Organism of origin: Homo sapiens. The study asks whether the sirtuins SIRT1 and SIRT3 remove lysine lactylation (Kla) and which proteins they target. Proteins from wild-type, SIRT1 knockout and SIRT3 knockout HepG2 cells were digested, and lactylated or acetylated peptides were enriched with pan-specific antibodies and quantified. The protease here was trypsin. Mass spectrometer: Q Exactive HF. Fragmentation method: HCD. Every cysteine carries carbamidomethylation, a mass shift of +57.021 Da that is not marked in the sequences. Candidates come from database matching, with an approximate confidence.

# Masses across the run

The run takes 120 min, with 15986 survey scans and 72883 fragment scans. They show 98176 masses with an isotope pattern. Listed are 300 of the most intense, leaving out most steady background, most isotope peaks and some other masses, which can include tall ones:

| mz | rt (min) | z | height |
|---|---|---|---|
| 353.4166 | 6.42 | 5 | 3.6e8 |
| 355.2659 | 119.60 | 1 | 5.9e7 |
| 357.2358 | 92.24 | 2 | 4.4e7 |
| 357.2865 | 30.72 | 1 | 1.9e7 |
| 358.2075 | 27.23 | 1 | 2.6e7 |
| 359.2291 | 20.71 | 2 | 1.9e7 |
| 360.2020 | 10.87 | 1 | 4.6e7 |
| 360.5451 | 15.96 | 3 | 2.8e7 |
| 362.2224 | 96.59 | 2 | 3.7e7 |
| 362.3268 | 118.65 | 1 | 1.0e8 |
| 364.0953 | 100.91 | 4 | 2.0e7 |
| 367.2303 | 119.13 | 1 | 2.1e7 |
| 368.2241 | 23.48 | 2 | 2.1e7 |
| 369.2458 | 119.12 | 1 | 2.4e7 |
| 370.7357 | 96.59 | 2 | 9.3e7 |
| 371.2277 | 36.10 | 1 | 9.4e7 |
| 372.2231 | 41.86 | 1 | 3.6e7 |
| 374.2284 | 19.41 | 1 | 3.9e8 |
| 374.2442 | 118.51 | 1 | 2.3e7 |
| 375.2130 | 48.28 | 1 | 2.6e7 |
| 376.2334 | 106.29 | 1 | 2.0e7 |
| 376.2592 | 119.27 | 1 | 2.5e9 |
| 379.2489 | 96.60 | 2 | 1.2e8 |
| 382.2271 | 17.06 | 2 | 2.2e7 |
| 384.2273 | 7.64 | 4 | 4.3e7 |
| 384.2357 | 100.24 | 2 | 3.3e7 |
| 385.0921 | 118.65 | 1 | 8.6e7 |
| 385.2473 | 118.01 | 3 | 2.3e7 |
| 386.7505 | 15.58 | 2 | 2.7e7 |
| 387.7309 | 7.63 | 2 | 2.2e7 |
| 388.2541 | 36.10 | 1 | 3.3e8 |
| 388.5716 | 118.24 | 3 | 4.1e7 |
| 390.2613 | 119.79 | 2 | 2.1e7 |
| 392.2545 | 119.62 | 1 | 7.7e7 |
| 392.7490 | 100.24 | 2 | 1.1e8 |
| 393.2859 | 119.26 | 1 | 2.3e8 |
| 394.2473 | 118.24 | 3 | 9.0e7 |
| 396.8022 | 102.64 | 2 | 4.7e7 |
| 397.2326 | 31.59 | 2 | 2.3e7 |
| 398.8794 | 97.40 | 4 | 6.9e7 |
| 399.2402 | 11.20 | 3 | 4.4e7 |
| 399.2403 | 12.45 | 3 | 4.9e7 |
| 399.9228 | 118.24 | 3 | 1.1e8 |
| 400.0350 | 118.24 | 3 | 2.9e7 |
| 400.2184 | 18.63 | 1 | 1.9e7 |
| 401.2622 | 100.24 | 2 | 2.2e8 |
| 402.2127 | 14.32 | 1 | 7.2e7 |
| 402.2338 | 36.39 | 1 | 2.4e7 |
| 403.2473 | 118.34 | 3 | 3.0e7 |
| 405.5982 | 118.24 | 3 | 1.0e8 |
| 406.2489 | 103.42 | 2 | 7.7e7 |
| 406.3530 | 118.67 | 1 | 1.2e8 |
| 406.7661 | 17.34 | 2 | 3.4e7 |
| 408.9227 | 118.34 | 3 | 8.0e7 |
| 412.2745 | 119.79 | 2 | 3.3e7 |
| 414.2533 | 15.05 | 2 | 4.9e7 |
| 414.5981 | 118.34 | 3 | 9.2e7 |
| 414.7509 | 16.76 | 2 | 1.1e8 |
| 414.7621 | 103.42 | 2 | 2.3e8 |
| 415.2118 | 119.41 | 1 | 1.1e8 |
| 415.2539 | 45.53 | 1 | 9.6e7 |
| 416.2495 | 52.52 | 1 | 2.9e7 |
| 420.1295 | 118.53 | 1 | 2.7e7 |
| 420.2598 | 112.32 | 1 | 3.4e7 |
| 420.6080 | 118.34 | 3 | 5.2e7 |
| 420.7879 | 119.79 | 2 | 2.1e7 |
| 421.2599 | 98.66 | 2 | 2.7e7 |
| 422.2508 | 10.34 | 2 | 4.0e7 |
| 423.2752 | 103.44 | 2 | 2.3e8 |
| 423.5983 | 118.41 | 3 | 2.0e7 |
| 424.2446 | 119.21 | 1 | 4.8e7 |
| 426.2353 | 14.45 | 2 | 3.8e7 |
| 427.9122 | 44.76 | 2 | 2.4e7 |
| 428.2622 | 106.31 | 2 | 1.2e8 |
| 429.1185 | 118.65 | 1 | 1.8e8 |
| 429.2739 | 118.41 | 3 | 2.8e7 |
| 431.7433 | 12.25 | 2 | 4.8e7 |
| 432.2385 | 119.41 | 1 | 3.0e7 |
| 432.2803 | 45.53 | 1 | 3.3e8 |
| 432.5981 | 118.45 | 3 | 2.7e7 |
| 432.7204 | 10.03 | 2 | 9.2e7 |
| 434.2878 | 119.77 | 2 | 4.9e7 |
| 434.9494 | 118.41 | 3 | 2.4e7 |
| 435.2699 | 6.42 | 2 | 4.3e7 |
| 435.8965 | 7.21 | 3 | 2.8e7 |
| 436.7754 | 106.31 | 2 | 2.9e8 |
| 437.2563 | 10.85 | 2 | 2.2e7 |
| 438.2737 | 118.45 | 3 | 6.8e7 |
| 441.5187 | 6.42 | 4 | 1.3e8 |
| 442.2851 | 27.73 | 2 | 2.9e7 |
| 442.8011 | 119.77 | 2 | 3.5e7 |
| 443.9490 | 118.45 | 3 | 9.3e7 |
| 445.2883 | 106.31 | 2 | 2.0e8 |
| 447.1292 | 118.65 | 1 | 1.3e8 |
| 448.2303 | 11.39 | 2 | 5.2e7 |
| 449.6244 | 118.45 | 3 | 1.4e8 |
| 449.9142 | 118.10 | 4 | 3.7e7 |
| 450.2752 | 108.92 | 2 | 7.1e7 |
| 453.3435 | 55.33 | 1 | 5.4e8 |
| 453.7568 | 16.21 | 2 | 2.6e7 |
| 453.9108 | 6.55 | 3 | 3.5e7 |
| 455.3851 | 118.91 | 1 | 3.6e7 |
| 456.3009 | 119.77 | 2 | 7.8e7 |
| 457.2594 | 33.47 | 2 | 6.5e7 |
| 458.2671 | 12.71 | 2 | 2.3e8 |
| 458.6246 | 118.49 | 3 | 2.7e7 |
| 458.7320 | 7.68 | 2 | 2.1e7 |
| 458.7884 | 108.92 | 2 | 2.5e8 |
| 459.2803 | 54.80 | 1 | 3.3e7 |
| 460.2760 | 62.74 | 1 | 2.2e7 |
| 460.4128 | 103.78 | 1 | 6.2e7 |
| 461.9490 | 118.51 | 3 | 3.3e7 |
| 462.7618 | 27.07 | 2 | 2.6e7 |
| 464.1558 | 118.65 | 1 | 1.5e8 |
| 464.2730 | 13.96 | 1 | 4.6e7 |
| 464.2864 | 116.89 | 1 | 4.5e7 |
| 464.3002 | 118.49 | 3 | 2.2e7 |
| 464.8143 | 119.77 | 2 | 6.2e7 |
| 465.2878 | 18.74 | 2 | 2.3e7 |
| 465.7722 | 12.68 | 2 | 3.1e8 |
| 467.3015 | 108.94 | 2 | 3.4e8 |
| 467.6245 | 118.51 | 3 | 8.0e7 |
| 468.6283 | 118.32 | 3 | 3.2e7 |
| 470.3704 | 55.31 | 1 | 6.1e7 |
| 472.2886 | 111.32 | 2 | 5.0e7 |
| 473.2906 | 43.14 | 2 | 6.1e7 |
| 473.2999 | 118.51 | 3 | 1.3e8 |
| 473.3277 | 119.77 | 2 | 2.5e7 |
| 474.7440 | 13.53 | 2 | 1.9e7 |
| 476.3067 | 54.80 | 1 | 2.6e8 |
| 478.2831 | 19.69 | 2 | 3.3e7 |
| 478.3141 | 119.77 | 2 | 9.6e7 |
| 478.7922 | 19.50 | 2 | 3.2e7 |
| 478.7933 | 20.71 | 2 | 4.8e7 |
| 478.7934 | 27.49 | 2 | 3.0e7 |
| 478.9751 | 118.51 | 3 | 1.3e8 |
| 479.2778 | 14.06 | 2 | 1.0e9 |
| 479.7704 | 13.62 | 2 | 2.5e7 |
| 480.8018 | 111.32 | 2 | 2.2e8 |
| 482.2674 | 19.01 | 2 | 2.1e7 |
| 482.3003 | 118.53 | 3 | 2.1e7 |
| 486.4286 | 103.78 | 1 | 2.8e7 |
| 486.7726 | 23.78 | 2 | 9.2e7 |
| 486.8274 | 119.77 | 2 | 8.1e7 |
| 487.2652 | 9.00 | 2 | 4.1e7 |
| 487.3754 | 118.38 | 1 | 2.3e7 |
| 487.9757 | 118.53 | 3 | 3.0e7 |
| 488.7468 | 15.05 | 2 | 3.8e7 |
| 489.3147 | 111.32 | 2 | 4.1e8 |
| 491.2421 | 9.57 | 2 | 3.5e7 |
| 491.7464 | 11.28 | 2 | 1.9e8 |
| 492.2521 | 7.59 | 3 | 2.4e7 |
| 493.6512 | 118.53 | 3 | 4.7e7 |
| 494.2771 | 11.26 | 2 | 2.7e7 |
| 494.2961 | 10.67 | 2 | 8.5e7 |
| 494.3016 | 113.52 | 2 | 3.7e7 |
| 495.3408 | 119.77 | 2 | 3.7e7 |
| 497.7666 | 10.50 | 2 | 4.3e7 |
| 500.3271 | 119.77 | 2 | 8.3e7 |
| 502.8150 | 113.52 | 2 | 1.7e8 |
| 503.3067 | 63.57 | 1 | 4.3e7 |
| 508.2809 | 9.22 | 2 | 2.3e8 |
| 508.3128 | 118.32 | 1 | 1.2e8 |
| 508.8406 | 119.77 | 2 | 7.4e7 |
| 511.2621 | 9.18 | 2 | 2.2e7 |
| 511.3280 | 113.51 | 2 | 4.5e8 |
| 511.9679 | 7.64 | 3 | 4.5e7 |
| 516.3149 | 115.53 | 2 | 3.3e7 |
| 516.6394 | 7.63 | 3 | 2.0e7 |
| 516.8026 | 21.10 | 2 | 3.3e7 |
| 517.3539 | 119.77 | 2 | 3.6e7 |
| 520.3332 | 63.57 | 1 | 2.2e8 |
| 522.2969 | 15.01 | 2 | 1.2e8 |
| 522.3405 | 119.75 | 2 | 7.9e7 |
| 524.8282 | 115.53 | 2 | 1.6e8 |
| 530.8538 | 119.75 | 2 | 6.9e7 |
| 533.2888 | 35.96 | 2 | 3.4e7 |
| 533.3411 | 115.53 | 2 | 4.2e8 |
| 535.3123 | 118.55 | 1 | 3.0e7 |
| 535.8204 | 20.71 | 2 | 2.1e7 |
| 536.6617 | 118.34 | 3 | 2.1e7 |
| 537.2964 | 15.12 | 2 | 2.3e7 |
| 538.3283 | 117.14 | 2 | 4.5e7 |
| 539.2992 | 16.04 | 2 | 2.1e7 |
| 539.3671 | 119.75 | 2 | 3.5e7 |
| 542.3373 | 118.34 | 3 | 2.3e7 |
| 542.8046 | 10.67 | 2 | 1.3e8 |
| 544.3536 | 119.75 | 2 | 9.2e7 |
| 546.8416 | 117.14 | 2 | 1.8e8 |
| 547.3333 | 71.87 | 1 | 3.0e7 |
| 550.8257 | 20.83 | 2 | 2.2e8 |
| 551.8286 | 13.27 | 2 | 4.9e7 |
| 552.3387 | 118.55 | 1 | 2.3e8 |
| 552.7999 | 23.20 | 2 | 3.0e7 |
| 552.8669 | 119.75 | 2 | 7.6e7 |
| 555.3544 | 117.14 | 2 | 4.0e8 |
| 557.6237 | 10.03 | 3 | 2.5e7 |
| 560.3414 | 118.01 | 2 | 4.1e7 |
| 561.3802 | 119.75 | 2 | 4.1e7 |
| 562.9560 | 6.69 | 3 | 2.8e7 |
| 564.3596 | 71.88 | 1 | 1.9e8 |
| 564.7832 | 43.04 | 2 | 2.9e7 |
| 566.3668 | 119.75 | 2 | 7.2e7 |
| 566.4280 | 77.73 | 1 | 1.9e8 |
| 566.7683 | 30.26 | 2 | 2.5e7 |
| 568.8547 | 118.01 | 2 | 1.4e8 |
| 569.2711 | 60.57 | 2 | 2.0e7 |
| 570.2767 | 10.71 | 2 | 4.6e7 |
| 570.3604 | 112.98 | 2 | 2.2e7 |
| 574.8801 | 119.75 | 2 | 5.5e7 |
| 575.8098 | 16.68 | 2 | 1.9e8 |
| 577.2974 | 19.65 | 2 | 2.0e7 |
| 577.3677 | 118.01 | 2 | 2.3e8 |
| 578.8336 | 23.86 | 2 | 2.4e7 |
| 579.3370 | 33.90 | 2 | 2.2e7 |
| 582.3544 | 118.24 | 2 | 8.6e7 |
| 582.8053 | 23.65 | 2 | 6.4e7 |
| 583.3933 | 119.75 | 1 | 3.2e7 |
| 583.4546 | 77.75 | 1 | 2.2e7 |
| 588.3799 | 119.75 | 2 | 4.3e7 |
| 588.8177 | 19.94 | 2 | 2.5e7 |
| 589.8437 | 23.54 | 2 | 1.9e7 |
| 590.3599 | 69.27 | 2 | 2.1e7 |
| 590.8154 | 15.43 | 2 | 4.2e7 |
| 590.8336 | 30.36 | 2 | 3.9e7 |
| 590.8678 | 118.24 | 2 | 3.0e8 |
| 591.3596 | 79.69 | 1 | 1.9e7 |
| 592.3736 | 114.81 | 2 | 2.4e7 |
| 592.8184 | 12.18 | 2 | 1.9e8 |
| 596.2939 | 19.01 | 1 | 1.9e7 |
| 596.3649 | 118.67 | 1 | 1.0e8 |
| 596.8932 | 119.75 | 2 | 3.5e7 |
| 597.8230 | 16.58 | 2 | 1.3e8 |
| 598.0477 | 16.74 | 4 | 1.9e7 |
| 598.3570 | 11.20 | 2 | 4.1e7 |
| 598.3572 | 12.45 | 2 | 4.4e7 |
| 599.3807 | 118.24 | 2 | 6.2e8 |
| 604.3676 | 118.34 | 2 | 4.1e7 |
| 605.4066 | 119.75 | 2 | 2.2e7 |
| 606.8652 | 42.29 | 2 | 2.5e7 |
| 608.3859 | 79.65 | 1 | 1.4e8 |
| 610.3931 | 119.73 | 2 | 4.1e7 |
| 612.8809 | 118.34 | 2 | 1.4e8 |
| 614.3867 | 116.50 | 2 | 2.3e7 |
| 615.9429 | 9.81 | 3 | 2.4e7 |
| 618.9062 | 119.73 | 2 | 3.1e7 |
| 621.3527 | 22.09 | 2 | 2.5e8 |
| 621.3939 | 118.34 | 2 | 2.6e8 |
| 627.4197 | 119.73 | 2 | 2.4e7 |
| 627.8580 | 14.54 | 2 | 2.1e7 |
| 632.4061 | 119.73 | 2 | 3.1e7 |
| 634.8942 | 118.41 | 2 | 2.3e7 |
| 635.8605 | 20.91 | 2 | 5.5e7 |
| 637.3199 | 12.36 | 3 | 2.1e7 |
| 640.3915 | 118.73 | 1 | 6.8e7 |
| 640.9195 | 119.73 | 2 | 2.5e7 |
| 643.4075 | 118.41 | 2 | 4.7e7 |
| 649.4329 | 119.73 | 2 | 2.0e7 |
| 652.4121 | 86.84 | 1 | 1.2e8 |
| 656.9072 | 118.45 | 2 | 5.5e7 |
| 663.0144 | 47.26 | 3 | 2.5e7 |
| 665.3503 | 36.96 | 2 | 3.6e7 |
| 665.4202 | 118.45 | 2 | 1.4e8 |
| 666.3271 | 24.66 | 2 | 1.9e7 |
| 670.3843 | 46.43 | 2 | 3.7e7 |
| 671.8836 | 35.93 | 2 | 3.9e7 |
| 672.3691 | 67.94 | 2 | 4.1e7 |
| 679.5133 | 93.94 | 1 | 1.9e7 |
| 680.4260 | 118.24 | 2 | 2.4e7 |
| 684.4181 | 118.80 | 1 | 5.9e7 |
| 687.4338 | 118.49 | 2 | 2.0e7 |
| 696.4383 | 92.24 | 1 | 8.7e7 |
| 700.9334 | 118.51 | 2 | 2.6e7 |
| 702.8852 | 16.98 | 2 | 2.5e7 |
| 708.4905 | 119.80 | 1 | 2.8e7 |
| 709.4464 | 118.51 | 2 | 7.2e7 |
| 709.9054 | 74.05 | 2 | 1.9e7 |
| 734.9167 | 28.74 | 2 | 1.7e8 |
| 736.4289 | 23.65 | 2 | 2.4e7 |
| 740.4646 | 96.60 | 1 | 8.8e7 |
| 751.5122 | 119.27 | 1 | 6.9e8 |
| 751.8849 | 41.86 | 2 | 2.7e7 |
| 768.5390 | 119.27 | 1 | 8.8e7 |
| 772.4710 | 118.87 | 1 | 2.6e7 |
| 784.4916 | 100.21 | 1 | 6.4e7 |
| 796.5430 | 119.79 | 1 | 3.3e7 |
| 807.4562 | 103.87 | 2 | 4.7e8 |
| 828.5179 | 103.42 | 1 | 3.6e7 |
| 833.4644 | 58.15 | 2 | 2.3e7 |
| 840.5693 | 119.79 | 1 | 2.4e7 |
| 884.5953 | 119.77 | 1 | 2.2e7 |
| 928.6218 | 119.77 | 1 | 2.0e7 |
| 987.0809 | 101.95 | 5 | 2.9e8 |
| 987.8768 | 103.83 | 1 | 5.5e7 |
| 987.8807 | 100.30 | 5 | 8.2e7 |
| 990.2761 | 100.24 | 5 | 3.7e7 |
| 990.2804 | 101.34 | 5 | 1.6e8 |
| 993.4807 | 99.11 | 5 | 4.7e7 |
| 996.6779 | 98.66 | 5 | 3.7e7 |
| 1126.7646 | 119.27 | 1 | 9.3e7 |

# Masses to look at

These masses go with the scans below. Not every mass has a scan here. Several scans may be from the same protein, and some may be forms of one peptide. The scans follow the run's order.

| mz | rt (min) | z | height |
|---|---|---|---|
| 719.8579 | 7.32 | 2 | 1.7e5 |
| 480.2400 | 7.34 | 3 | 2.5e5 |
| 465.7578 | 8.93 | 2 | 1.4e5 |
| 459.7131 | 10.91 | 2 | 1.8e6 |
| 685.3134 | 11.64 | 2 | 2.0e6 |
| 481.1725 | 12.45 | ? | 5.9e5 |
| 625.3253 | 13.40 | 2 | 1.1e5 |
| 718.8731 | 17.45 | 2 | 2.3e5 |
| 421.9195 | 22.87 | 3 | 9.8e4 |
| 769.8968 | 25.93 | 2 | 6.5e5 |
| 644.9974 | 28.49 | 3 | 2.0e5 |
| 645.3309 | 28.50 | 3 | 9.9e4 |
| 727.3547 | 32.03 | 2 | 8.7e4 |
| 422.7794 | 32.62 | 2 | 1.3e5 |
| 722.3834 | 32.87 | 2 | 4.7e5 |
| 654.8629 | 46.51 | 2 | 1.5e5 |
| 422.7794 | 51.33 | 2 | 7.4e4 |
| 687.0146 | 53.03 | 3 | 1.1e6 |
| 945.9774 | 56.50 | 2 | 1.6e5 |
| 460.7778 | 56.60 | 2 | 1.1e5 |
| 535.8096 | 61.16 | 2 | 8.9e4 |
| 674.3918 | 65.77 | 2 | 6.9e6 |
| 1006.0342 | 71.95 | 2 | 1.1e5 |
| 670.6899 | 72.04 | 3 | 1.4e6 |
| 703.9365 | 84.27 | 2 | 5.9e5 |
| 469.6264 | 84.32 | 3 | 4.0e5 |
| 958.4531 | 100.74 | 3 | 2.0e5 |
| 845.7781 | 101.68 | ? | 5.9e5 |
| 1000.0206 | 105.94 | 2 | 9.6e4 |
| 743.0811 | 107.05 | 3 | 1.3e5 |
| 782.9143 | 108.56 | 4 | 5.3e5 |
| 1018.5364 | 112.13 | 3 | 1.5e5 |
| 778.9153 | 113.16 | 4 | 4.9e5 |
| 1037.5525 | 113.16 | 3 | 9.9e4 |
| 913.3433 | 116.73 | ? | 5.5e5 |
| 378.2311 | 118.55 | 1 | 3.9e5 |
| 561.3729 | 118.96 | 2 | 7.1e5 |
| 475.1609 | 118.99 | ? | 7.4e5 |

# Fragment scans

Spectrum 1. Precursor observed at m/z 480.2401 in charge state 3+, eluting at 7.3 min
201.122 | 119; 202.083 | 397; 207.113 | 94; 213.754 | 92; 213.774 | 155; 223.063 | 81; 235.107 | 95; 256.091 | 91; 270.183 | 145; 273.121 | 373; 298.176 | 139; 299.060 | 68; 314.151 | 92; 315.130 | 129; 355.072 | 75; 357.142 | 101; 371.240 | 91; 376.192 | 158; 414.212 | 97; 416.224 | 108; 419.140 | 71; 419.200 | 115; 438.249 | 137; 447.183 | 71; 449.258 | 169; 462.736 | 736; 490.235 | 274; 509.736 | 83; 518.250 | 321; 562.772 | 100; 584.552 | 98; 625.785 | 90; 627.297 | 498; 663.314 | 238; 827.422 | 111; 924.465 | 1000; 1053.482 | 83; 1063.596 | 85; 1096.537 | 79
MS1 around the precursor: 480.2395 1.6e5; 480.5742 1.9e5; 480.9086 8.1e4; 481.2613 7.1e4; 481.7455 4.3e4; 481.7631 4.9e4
Explained peaks:
376.192  y3
490.235  y4
627.297  y5
314.151  y5++
827.422  y6
414.212  y6++
924.465  y7
462.736  y7++
562.772  y9++
663.314  y11++
201.122  b2
518.250  y8-H2O++
202.083  internal-SN
270.183  internal-PK(+72.02)-CO
273.121  internal-SNA
298.176  internal-PK(+72.02)
315.130  internal-NAE
Suggested sequence: ISNAEPK(+72.02)HNSNR
Posterior probability: 0.90
Protein: TAR DNA-binding protein 43 (TARDBP, Q13148)

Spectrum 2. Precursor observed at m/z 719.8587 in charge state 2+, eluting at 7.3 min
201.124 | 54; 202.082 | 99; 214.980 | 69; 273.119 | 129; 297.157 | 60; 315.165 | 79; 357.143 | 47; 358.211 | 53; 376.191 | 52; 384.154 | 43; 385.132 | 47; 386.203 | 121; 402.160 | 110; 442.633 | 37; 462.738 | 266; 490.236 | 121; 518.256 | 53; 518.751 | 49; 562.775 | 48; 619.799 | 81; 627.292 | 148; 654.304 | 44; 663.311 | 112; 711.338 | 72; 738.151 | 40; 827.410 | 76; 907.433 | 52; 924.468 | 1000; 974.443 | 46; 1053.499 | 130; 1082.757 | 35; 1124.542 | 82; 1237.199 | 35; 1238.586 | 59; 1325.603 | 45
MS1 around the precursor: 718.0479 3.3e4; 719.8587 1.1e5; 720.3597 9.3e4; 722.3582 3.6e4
The same neutral mass as scan 1, in a different charge state and at about the same time. Shared peaks include that scan's y3, y4, y5, y6, y7, y7++, y9++ and y11++.
Explained peaks:
376.191  y3
490.236  y4
627.292  y5
827.410  y6
924.468  y7
462.738  y7++
1053.499  y8
1124.542  y9
562.775  y9++
1238.586  y10
619.799  y10++
1325.603  y11
663.311  y11++
201.124  b2
315.165  b3
386.203  b4
907.433  y7-NH3
518.256  y8-H2O++
518.751  y8-NH3++
654.304  y11-H2O++
297.157  b3-H2O
358.211  a4
711.338  p-NH3++
202.082  internal-SN
273.119  internal-SNA
402.160  internal-SNAE
Suggested sequence: ISNAEPK(+72.02)HNSNR
Posterior probability: 0.90
Protein: TAR DNA-binding protein 43 (TARDBP, Q13148)

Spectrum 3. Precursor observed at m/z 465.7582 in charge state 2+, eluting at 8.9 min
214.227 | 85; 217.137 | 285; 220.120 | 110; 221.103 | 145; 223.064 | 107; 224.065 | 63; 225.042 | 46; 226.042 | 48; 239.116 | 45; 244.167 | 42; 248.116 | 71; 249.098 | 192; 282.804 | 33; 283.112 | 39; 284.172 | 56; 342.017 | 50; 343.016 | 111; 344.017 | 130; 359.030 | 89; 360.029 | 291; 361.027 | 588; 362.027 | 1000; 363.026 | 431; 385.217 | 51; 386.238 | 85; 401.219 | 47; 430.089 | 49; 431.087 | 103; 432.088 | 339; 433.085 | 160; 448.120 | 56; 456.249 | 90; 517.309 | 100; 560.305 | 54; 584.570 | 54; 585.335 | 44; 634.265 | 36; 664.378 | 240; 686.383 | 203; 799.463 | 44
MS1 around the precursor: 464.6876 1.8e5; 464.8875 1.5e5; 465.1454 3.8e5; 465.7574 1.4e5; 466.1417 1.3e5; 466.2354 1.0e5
Explained peaks:
284.172  y2
385.217  y3
585.335  y4
686.383  y5
799.463  y6
217.137  a2
Suggested sequence: MITK(+72.02)THK
Posterior probability: 0.40
Protein: Lysine-rich nucleolar protein 1 (KNOP1, Q1ED39), if the peptide is right

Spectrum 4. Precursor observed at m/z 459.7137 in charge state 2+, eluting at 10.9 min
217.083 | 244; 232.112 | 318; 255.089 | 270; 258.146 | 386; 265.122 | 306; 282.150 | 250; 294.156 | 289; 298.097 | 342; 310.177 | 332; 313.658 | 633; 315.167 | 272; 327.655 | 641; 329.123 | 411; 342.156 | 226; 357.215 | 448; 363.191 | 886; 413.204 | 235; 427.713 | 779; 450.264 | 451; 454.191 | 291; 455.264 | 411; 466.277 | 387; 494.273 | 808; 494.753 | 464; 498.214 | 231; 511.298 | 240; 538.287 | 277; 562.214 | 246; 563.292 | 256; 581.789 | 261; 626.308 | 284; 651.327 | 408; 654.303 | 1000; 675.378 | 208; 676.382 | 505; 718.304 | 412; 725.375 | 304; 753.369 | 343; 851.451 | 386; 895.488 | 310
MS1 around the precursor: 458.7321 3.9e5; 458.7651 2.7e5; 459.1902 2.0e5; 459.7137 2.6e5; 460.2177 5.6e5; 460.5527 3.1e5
Explained peaks:
265.122  y2
562.214  y4
718.304  y6
258.146  b2
357.215  b3
494.273  b4
654.303  b5
327.655  b5++
753.369  b6
498.214  y4-CH4SO
466.277  a4
626.308  a5
725.375  a6
427.713  p-CH4SO++
294.156  internal-GVH
454.191  internal-GVHC
Suggested sequence: K(+72.02)GVHCVM(+15.99)
Posterior probability: 0.90
Protein: FLYWCH family member 2 (FLYWCH2, Q96CP2)

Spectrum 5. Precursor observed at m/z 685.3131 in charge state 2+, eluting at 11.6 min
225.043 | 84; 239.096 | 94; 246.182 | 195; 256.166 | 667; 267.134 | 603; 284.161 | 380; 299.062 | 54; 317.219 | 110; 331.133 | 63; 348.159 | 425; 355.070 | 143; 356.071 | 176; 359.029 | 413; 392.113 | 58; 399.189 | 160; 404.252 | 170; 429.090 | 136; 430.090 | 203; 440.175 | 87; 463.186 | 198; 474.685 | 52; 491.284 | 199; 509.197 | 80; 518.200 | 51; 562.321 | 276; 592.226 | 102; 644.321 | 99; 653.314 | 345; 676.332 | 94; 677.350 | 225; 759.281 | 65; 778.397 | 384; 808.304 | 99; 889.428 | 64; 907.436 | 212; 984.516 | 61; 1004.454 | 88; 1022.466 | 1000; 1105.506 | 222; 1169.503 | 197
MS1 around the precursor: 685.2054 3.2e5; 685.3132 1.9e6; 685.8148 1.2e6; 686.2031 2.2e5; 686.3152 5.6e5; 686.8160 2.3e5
Explained peaks:
246.182  y2
317.219  y3
404.252  y4
491.284  y5
562.321  y6
677.350  y7
778.397  y8
907.436  y9
1022.466  y10
1169.503  y11
348.159  b2
463.186  b3
592.226  b4
808.304  b6
440.175  b7++
889.428  y9-H2O
1004.454  y10-H2O
1105.506  y11-CH4SO
284.161  b2-CH4SO
331.133  b2-NH3
399.189  b3-CH4SO
474.685  b8-H2O++
518.200  b9-H2O++
653.314  p-CH4SO++
392.113  internal-M(+15.99)DE
Suggested sequence: K(+72.02)M(+15.99)DETDASSAVK
Posterior probability: 0.75
Protein: TAR DNA-binding protein 43 (TARDBP, Q13148), if the peptide is right

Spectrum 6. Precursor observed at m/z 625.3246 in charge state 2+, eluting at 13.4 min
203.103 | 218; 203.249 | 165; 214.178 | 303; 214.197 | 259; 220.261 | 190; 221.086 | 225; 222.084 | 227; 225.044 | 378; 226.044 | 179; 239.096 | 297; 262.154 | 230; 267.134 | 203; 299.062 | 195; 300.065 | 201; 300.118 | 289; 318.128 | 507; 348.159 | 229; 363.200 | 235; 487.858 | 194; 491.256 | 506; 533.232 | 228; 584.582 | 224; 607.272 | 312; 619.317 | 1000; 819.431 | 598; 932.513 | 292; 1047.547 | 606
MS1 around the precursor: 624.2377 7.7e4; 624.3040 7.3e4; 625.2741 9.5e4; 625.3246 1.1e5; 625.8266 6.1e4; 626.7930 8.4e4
Explained peaks:
363.200  y3
491.256  y4
619.317  y5
819.431  y6
932.513  y7
1047.547  y8
203.103  b2
318.128  b3
300.118  b3-H2O
Suggested sequence: TTDLK(+72.02)QQSTR
Posterior probability: 0.90
Protein: ZZ-type zinc finger-containing protein 3 (ZZZ3, Q8IYH5)

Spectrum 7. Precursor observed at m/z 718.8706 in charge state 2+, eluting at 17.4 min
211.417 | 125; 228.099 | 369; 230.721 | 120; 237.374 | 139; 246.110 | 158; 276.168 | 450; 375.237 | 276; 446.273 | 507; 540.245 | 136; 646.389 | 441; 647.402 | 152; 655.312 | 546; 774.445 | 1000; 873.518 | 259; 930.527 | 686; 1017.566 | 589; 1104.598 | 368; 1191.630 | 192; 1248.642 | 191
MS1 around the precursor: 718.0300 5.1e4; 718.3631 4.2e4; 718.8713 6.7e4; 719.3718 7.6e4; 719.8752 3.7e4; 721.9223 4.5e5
Explained peaks:
276.168  y2
375.237  y3
446.273  y4
646.389  y5
774.445  y6
873.518  y7
930.527  y8
1017.566  y9
1104.598  y10
1191.630  y11
1248.642  y12
246.110  b3
228.099  b3-H2O
Suggested sequence: STGSSSGVQK(+72.02)AVTR
Posterior probability: 0.90
Protein: DNA polymerase kappa (POLK, Q9UBT6)

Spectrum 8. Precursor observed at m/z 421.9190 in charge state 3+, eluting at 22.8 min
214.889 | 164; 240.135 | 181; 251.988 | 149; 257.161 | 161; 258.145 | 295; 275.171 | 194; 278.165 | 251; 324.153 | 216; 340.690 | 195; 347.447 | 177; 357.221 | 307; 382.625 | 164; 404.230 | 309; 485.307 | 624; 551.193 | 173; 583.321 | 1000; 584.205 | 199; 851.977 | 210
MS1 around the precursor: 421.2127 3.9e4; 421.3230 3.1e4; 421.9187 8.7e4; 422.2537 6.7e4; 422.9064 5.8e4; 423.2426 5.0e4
Explained peaks:
275.171  y2
485.307  y4
357.221  b2
583.321  b4
340.690  b5++
257.161  y2-H2O
258.145  y2-NH3
324.153  internal-PEP
Suggested sequence: K(+72.02)RPEPVPIQK
Posterior probability: 0.90
Protein: ZZ-type zinc finger-containing protein 3 (ZZZ3, Q8IYH5)

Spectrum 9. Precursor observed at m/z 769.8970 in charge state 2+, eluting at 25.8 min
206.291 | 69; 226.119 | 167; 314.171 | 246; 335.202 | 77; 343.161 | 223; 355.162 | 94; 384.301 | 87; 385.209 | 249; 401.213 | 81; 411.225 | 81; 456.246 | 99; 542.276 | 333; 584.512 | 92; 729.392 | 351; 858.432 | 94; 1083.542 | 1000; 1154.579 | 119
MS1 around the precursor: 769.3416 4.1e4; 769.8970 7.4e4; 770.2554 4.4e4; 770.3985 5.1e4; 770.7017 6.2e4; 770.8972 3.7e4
Explained peaks:
729.392  y5
858.432  y6
1083.542  y8
542.276  y8++
1154.579  y9
314.171  b3
385.209  b4
456.246  b5
226.119  internal-PQ
355.162  internal-PQE
Suggested sequence: AIEAAPQEPEQK(+72.02)R
Posterior probability: 0.40
Protein: FLYWCH family member 2 (FLYWCH2, Q96CP2), if the peptide is right

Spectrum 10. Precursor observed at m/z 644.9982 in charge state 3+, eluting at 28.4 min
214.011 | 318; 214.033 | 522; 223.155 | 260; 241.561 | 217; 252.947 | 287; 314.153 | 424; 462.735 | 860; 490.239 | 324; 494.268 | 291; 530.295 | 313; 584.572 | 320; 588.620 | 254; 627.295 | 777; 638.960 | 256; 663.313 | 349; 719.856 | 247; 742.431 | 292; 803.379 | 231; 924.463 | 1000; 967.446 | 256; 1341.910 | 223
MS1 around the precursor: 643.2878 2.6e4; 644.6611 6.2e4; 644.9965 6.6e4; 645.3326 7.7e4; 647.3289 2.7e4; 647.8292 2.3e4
Explained peaks:
490.239  y4
627.295  y5
314.153  y5++
924.463  y7
462.735  y7++
663.313  y11++
719.856  y12++
494.268  b5
Suggested sequence: GISVHISNAEPK(+72.02)HNSNR isolated at M+1
Posterior probability: 0.40
Protein: TAR DNA-binding protein 43 (TARDBP, Q13148), if the peptide is right

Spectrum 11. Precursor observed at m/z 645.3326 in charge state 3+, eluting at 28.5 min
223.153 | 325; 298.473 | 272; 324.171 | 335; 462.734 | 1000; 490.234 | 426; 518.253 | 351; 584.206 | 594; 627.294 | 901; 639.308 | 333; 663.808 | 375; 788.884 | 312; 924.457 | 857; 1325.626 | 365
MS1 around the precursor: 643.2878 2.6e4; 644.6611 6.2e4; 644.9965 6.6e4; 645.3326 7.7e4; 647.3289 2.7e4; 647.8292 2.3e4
Explained peaks:
490.234  y4
627.294  y5
924.457  y7
462.734  y7++
1325.626  y11
518.253  y8-H2O++
Suggested sequence: GISVHISNAEPK(+72.02)HNSNR isolated at M+2
Posterior probability: 0.40
Protein: TAR DNA-binding protein 43 (TARDBP, Q13148), if the peptide is right

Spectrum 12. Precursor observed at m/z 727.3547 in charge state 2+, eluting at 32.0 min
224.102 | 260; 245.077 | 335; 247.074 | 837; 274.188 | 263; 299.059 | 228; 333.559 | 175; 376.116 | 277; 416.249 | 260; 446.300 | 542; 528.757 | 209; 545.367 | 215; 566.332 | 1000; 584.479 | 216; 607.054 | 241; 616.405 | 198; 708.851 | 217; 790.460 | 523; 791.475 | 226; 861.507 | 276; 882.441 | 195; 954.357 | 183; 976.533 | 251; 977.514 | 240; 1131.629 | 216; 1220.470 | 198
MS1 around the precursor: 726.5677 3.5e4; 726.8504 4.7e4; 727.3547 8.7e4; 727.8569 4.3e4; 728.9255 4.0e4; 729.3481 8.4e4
Explained peaks:
446.300  y3
545.367  y4
616.405  y5
790.460  y7
861.507  y8
976.533  y9
247.074  b2
376.116  b3
245.077  internal-DE
Suggested sequence: MDETDASSAVK(+72.02)VK isolated at M+1
Posterior probability: 0.75
Protein: TAR DNA-binding protein 43 (TARDBP, Q13148), if the peptide is right

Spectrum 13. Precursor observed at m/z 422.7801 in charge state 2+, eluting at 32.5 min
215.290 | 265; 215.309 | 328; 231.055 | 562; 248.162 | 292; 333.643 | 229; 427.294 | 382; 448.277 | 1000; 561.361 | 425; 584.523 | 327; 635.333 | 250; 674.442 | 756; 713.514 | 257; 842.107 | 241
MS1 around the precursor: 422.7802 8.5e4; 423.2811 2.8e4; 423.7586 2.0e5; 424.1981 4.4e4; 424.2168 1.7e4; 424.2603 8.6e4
Explained peaks:
248.162  y2
448.277  y3
561.361  y4
674.442  y5
427.294  internal-LLK(+72.02)
Suggested sequence: AVLLK(+72.02)TK
Posterior probability: 0.90
Protein: RNA-binding protein 34 (RBM34, P42696)

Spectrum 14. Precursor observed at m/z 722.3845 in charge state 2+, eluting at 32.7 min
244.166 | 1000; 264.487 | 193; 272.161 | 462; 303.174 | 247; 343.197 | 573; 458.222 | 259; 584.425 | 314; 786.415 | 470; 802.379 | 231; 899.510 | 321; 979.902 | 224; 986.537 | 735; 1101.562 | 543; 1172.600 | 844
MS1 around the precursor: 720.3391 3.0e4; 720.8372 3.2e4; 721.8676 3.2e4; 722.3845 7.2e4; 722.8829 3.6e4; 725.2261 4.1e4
Explained peaks:
303.174  y2
899.510  y7
986.537  y8
1101.562  y9
1172.600  y10
272.161  b2
343.197  b3
458.222  b4
244.166  a2
Suggested sequence: K(+72.02)AADSLQQNLQR
Posterior probability: 0.90
Protein: Lysine-rich nucleolar protein 1 (KNOP1, Q1ED39)

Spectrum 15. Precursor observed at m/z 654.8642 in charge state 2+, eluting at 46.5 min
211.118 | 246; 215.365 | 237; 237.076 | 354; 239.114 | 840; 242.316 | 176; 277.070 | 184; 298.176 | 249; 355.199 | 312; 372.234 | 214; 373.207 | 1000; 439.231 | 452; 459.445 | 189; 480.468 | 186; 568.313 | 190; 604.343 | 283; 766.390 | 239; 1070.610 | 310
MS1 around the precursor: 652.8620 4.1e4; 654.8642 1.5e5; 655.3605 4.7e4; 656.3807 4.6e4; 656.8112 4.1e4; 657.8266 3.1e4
Explained peaks:
373.207  y3
1070.610  y9
604.343  y10++
239.114  b2
439.231  b3
355.199  y3-H2O
211.118  a2
Suggested sequence: THK(+72.02)VDLGLPEK
Posterior probability: 0.40
Protein: Lysine-rich nucleolar protein 1 (KNOP1, Q1ED39), if the peptide is right

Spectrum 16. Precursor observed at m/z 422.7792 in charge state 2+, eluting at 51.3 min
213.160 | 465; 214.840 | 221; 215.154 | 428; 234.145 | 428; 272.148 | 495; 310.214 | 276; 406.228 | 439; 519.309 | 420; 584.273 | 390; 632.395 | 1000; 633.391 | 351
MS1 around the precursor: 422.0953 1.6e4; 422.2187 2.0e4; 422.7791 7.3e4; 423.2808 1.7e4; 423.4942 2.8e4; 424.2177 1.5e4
Explained peaks:
234.145  y2
406.228  y4
519.309  y5
632.395  y6
213.160  b2
Suggested sequence: LVLLTASK
Posterior probability: 0.99
Protein: FLYWCH family member 2 (FLYWCH2, Q96CP2)

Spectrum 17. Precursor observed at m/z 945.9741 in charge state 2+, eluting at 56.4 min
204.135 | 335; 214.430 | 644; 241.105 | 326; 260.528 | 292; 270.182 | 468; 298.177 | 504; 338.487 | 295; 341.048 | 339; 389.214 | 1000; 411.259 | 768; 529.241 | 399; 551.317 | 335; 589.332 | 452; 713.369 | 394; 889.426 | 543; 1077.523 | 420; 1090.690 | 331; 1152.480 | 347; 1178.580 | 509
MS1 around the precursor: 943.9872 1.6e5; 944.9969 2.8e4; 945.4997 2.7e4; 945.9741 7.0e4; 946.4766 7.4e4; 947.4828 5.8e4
Explained peaks:
204.135  y2
389.214  y4
589.332  y6
1077.523  y10
1178.580  y11
889.426  y16++
411.259  b3
713.369  b6
529.241  b9-H2O++
270.182  internal-PK(+72.02)-CO
298.177  internal-PK(+72.02)
Suggested sequence: IPK(+72.02)CAATTCVQSLGQGK
Posterior probability: 0.35
Protein: NGFI-A-binding protein 1 (NAB1, Q13506), if the peptide is right

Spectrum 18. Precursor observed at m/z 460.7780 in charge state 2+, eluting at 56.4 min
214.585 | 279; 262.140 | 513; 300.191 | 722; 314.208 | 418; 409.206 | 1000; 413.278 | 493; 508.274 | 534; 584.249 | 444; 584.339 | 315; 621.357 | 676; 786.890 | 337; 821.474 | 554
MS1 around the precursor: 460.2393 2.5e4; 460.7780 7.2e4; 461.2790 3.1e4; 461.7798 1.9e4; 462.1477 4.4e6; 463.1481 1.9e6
Explained peaks:
262.140  y2
409.206  y3
508.274  y4
621.357  y5
821.474  y6
300.191  b2
413.278  b3
314.208  internal-K(+72.02)L
Suggested sequence: VK(+72.02)LVFDK
Posterior probability: 0.90
Protein: ZZ-type zinc finger-containing protein 3 (ZZZ3, Q8IYH5)

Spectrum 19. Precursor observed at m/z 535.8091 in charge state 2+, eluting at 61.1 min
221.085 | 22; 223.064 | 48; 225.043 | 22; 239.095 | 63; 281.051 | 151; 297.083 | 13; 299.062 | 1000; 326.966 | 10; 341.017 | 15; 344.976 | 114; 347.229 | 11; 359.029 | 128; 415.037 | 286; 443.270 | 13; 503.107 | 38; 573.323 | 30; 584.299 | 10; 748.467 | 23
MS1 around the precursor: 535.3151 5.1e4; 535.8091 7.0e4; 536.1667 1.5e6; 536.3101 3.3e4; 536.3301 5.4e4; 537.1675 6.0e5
Explained peaks:
347.229  y2
573.323  y4
Suggested sequence: VDLGLPEK(+72.02)K
Posterior probability: 0.25
Alternative assignments: VDLGLPEKK(+72.02) - 0.10
Protein: Lysine-rich nucleolar protein 1 (KNOP1, Q1ED39), if the peptide is right

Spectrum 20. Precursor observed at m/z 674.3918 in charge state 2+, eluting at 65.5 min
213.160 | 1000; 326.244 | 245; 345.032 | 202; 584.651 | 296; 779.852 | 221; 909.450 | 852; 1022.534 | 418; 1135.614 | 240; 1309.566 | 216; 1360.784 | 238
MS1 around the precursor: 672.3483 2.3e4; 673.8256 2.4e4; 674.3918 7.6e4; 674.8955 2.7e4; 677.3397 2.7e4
Explained peaks:
909.450  y8
1022.534  y9
1135.614  y10
213.160  b2
326.244  b3
Suggested sequence: LVLLTASK(+72.02)DSTK
Posterior probability: 0.30
Protein: FLYWCH family member 2 (FLYWCH2, Q96CP2), if the peptide is right

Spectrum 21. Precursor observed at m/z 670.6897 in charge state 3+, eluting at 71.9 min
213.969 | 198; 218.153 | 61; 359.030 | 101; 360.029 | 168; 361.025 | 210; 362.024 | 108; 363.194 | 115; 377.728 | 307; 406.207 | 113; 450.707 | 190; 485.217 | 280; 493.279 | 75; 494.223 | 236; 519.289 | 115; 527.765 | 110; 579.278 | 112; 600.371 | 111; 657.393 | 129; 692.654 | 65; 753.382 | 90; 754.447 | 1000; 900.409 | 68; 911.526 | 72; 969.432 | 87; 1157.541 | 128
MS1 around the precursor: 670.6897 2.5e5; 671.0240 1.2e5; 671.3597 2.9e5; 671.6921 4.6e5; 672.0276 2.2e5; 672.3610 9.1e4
Explained peaks:
218.153  y2
600.371  y6
657.393  y7
754.447  y8
377.728  y8++
753.382  b6
900.409  b7
450.707  b7++
494.223  b8++
1157.541  b10
579.278  b10++
969.432  b8-H2O
485.217  b8-H2O++
Suggested sequence: K(+72.02)GVHCVM(+15.99)SLGVPGPATLAK
Posterior probability: 0.40
Protein: FLYWCH family member 2 (FLYWCH2, Q96CP2), if the peptide is right

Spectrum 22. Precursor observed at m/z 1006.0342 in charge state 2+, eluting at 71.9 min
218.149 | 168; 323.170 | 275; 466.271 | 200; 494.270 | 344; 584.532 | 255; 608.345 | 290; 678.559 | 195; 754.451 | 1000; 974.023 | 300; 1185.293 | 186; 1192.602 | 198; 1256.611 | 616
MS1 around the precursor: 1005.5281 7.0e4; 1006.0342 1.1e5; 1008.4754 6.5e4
Explained peaks:
218.149  y2
754.451  y8
494.270  b4
1256.611  b11
323.170  internal-PGPA
Suggested sequence: K(+72.02)GVHCVM(+15.99)SLGVPGPATLAK isolated at M+1
Posterior probability: 0.40
Protein: FLYWCH family member 2 (FLYWCH2, Q96CP2), if the peptide is right

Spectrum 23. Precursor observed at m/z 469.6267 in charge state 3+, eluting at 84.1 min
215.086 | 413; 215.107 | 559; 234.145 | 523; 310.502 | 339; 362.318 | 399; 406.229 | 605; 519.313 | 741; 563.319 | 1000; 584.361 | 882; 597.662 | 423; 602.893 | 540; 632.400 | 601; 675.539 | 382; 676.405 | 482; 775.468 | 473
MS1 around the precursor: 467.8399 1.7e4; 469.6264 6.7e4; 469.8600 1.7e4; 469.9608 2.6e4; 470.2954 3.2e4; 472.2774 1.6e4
Against scan 16, this peptide measures about 562.31 Da heavier. Shared peaks include that scan's y2, y4, y5 and y6. Shifted by that mass: that scan's b2 to 775.468 (b6 here).
Explained peaks:
234.145  y2
406.229  y4
519.313  y5
632.400  y6
563.319  b4
676.405  b5
775.468  b6
Suggested sequence: KFSK(+72.02)LVLLTASK
Posterior probability: 0.50
Alternative assignments: K(+72.02)FSKLVLLTASK - 0.20
Protein: FLYWCH family member 2 (FLYWCH2, Q96CP2), if the peptide is right

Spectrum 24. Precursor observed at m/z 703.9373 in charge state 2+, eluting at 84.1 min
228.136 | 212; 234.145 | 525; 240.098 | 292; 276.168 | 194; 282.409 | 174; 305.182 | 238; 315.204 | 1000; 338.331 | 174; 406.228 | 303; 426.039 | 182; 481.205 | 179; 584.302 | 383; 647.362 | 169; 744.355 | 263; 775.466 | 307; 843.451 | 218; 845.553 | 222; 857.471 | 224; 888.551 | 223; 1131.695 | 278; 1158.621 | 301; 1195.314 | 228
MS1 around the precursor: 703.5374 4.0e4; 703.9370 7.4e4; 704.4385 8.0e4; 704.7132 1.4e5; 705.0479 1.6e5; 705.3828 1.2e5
Against scan 16, this peptide measures about 562.32 Da heavier. Recurring here: that scan's y2 and y4. Shifted by that mass: that scan's b2 to 775.466 (b6 here).
Explained peaks:
234.145  y2
305.182  y3
406.228  y4
1131.695  y10
276.168  b2
775.466  b6
888.551  b7
Suggested sequence: KFSK(+72.02)LVLLTASK
Posterior probability: 0.70
Protein: FLYWCH family member 2 (FLYWCH2, Q96CP2), if the peptide is right

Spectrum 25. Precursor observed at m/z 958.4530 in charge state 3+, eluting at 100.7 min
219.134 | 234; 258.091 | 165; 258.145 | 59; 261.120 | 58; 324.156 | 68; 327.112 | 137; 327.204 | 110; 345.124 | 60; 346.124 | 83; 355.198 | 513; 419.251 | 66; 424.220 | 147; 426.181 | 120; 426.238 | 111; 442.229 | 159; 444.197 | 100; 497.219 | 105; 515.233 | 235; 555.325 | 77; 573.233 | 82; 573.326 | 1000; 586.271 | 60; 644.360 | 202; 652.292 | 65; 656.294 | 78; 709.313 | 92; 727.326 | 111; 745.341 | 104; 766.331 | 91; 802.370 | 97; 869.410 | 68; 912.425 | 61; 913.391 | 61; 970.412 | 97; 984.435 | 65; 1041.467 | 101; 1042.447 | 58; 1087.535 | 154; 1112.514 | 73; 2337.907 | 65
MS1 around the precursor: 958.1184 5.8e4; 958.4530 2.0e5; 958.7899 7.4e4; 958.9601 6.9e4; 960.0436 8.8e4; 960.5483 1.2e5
Explained peaks:
219.134  y2
419.251  y3
573.326  y5
644.360  y6
1087.535  y10
346.124  b3
745.341  b8
802.370  b9
656.294  b7-H2O
727.326  b8-H2O
258.091  internal-PC
258.145  internal-GK(+72.02)
324.156  internal-PPE
327.112  internal-PCS-H2O
345.124  internal-PCS
355.198  internal-PGK(+72.02)
426.238  internal-APGK(+72.02)
442.229  internal-PGK(+72.02)S
Suggested sequence: TEDSGLAAGPPEAAGENFAPCSVAPGK(+72.02)SL isolated at M+1
Posterior probability: 0.40
Protein: FLYWCH family member 2 (FLYWCH2, Q96CP2), if the peptide is right

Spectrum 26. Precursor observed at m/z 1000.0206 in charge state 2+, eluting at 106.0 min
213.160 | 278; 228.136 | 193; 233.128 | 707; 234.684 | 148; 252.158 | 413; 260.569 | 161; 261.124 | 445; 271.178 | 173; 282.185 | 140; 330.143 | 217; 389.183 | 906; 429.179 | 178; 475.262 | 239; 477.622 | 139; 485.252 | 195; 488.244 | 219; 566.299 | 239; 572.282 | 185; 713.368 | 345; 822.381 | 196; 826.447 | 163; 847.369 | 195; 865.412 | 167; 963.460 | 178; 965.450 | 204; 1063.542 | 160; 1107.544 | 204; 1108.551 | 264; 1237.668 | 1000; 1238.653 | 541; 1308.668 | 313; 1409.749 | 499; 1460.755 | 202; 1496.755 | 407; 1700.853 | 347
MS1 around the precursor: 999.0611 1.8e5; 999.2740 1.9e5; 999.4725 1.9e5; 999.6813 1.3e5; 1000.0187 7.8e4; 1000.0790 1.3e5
Explained peaks:
566.299  y4
713.368  y5
826.447  y6
1237.668  y9
1409.749  y11
1496.755  y12
1700.853  y14
485.252  b6-H2O
572.282  b7-H2O
228.136  internal-GLG
Suggested sequence: GAGLGFSTAPNK(+72.02)IFYIDR
Posterior probability: 0.40
Protein: Lysine-rich nucleolar protein 1 (KNOP1, Q1ED39), if the peptide is right

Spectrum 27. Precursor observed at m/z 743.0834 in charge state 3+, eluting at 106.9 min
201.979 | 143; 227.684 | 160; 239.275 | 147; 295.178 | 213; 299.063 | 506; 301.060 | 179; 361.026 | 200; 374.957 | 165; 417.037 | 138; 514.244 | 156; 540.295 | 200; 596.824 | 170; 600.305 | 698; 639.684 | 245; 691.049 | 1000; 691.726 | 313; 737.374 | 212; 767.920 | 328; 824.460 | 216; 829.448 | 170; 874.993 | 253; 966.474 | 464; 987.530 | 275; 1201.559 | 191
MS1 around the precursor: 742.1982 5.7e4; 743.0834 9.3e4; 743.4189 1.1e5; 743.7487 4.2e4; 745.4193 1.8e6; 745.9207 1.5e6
Explained peaks:
600.305  y5
737.374  y6
966.474  y8
596.824  y10++
767.920  y13++
824.460  y14++
874.993  y15++
987.530  y18++
691.049  y19+++
Suggested sequence: GVPGPATLAK(+72.02)ALLQTHPEAQR
Posterior probability: 0.40
Protein: FLYWCH family member 2 (FLYWCH2, Q96CP2), if the peptide is right

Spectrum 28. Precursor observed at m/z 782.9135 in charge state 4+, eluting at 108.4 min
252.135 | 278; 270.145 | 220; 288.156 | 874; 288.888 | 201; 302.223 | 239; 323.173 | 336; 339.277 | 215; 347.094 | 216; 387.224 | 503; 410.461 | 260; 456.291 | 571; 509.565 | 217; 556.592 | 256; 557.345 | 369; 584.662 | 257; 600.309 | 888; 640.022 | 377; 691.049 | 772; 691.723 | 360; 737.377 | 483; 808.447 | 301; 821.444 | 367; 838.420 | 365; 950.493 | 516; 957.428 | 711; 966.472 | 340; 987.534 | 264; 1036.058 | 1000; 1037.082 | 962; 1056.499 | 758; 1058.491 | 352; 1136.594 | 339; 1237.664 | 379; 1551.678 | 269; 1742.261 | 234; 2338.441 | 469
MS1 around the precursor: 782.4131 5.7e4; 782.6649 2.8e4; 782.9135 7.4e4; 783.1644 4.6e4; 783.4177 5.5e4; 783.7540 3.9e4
Explained peaks:
252.135  y4++
600.309  y5
737.377  y6
838.420  y7
966.472  y8
987.534  y18++
1036.058  y19++
691.049  y19+++
957.428  b9
1056.499  b10
1136.594  b22-NH3++
270.145  internal-PAT
323.173  internal-PGPA
Suggested sequence: GVHCVM(+15.99)SLGVPGPATLAK(+72.02)ALLQTHPEAQR isolated at M+2
Posterior probability: 0.40
Protein: FLYWCH family member 2 (FLYWCH2, Q96CP2), if the peptide is right

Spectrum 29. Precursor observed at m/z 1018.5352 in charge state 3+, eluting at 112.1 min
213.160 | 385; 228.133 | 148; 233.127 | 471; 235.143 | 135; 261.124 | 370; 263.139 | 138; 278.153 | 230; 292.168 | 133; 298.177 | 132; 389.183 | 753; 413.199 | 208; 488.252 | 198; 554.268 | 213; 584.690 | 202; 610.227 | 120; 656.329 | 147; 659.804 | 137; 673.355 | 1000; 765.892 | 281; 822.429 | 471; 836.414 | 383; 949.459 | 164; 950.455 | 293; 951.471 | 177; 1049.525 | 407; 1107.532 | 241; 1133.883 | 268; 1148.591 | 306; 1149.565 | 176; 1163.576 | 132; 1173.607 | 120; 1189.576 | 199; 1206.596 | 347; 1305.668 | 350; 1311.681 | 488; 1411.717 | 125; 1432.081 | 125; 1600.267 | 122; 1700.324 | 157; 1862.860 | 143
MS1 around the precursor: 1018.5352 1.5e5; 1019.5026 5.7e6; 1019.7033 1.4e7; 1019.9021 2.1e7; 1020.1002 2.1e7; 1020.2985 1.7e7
Explained peaks:
673.355  y5
836.414  y6
950.455  y7
1049.525  y8
1148.591  y9
656.329  y10++
213.160  b2
1173.607  b12
765.892  b15++
822.429  b16++
1206.596  y21-NH3++
228.133  internal-NL
233.127  internal-YP-CO
235.143  internal-VY-CO
261.124  internal-YP
263.139  internal-VY
Suggested sequence: LVEGILHAPDAGWGNLVYVVNYPKDNK(+72.02)
Posterior probability: 0.35
Protein: TAR DNA-binding protein 43 (TARDBP, Q13148), if the peptide is right

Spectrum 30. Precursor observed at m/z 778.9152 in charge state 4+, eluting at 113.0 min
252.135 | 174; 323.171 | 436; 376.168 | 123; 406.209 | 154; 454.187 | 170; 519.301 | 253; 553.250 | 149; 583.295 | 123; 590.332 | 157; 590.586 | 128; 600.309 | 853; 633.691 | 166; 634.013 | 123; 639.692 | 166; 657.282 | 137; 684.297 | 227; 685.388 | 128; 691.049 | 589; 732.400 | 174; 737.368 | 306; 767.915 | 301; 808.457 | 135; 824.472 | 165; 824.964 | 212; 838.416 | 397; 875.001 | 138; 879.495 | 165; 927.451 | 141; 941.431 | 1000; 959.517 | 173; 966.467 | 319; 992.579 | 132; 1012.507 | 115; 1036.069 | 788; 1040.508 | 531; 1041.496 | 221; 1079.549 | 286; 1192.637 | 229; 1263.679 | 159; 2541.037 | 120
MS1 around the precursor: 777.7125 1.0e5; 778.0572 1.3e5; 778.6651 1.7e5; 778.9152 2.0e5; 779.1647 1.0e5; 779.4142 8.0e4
Explained peaks:
252.135  y4++
600.309  y5
737.368  y6
838.416  y7
966.467  y8
1079.549  y9
1192.637  y10
1263.679  y11
732.400  y12++
767.915  y13++
824.472  y14++
875.001  y15++
639.692  y17+++
1036.069  y19++
691.049  y19+++
454.187  b4
553.250  b5
684.297  b6
941.431  b9
1040.508  b10
1012.507  a10
323.171  internal-PGPA
Suggested sequence: GVHCVMSLGVPGPATLAK(+72.02)ALLQTHPEAQR isolated at M+2
Posterior probability: 0.90
Protein: FLYWCH family member 2 (FLYWCH2, Q96CP2)

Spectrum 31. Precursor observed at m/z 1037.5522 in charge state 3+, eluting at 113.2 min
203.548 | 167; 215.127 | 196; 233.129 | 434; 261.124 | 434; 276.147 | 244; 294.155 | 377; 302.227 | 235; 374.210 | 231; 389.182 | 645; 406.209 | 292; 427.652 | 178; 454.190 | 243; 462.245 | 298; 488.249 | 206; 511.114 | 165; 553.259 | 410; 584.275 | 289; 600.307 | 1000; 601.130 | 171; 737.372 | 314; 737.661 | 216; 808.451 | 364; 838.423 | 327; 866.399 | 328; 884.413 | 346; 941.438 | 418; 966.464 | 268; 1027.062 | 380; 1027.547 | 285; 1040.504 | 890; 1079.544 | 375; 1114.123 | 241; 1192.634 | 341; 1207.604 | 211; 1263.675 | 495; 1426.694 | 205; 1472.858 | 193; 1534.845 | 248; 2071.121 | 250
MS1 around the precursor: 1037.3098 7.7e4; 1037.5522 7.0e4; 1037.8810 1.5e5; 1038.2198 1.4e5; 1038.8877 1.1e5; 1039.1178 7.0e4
Explained peaks:
374.210  y3
600.307  y5
737.372  y6
838.423  y7
966.464  y8
1079.544  y9
1192.634  y10
1263.675  y11
1534.845  y13
2071.121  y19
1114.123  y21++
294.155  b3
454.190  b4
553.259  b5
884.413  b8
941.438  b9
1040.504  b10
1027.062  y19-H2O++
1027.547  y19-NH3++
276.147  b3-H2O
866.399  b8-H2O
Suggested sequence: GVHCVMSLGVPGPATLAK(+72.02)ALLQTHPEAQR
Posterior probability: 0.70
Protein: FLYWCH family member 2 (FLYWCH2, Q96CP2), if the peptide is right

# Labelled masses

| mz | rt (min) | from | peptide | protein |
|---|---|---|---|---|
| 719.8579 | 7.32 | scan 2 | ISNAEPK(+72.02)HNSNR | TARDBP |
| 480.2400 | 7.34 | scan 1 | ISNAEPK(+72.02)HNSNR | TARDBP |
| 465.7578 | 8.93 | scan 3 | MITK(+72.02)THK (only a guess) | KNOP1, if the peptide is right |
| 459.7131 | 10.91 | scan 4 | K(+72.02)GVHCVM(+15.99) | FLYWCH2 |
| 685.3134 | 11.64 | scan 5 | K(+72.02)M(+15.99)DETDASSAVK (uncertain) | TARDBP, if the peptide is right |
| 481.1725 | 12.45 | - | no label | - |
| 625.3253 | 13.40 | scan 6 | TTDLK(+72.02)QQSTR | ZZZ3 |
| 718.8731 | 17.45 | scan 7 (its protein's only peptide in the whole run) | STGSSSGVQK(+72.02)AVTR | POLK (rests on one peptide) |
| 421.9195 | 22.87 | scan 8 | K(+72.02)RPEPVPIQK | ZZZ3 |
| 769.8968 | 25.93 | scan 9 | AIEAAPQEPEQK(+72.02)R (only a guess) | FLYWCH2, if the peptide is right |
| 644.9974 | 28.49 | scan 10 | GISVHISNAEPK(+72.02)HNSNR isolated at M+1 (only a guess) | TARDBP, if the peptide is right |
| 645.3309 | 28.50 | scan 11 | GISVHISNAEPK(+72.02)HNSNR isolated at M+2 (only a guess) | TARDBP, if the peptide is right |
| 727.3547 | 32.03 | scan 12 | MDETDASSAVK(+72.02)VK isolated at M+1 (uncertain) | TARDBP, if the peptide is right |
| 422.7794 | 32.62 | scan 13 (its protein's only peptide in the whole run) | AVLLK(+72.02)TK | RBM34 (rests on one peptide) |
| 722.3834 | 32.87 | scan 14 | K(+72.02)AADSLQQNLQR | KNOP1 |
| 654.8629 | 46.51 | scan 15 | THK(+72.02)VDLGLPEK (only a guess) | KNOP1, if the peptide is right |
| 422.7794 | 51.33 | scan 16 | LVLLTASK | FLYWCH2 |
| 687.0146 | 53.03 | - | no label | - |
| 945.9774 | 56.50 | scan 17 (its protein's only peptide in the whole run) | IPK(+72.02)CAATTCVQSLGQGK (only a guess) | NAB1, if the peptide is right (rests on one peptide) |
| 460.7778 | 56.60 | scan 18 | VK(+72.02)LVFDK | ZZZ3 |
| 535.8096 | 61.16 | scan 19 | VDLGLPEK(+72.02)K (only a guess) | KNOP1, if the peptide is right |
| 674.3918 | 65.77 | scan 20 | LVLLTASK(+72.02)DSTK (only a guess) | FLYWCH2, if the peptide is right |
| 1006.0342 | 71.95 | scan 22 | K(+72.02)GVHCVM(+15.99)SLGVPGPATLAK isolated at M+1 (only a guess) | FLYWCH2, if the peptide is right |
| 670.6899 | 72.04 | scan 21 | K(+72.02)GVHCVM(+15.99)SLGVPGPATLAK (only a guess) | FLYWCH2, if the peptide is right |
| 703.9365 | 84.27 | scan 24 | KFSK(+72.02)LVLLTASK (uncertain) | FLYWCH2, if the peptide is right |
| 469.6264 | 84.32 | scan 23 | KFSK(+72.02)LVLLTASK (uncertain) | FLYWCH2, if the peptide is right |
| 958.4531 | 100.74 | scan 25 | TEDSGLAAGPPEAAGENFAPCSVAPGK(+72.02)SL isolated at M+1 (only a guess) | FLYWCH2, if the peptide is right |
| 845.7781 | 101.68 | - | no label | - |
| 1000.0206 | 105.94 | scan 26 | GAGLGFSTAPNK(+72.02)IFYIDR (only a guess) | KNOP1, if the peptide is right |
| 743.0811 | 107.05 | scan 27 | GVPGPATLAK(+72.02)ALLQTHPEAQR (only a guess) | FLYWCH2, if the peptide is right |
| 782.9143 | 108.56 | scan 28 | GVHCVM(+15.99)SLGVPGPATLAK(+72.02)ALLQTHPEAQR isolated at M+2 (only a guess) | FLYWCH2, if the peptide is right |
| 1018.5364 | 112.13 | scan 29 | LVEGILHAPDAGWGNLVYVVNYPKDNK(+72.02) (only a guess) | TARDBP, if the peptide is right |
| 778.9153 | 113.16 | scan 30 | GVHCVMSLGVPGPATLAK(+72.02)ALLQTHPEAQR isolated at M+2 | FLYWCH2 |
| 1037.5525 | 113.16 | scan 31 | GVHCVMSLGVPGPATLAK(+72.02)ALLQTHPEAQR (uncertain) | FLYWCH2, if the peptide is right |
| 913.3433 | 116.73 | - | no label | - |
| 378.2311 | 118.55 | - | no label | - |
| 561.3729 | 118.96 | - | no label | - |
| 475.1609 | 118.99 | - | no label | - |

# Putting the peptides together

- Scans 4, 16 and 30: 3 peptides of FLYWCH family member 2 (FLYWCH2, Q96CP2). These scans cover residues 42-49 and 60-89 of its 140 residues. Scans 9, 20, 21, 22, 23, 24, 25, 27, 28 and 31 may belong here too.
- Scans 6, 8 and 18: 3 peptides of ZZ-type zinc finger-containing protein 3 (ZZZ3, Q8IYH5). These scans cover residues 52-61, 68-77 and 591-597 of its 903 residues.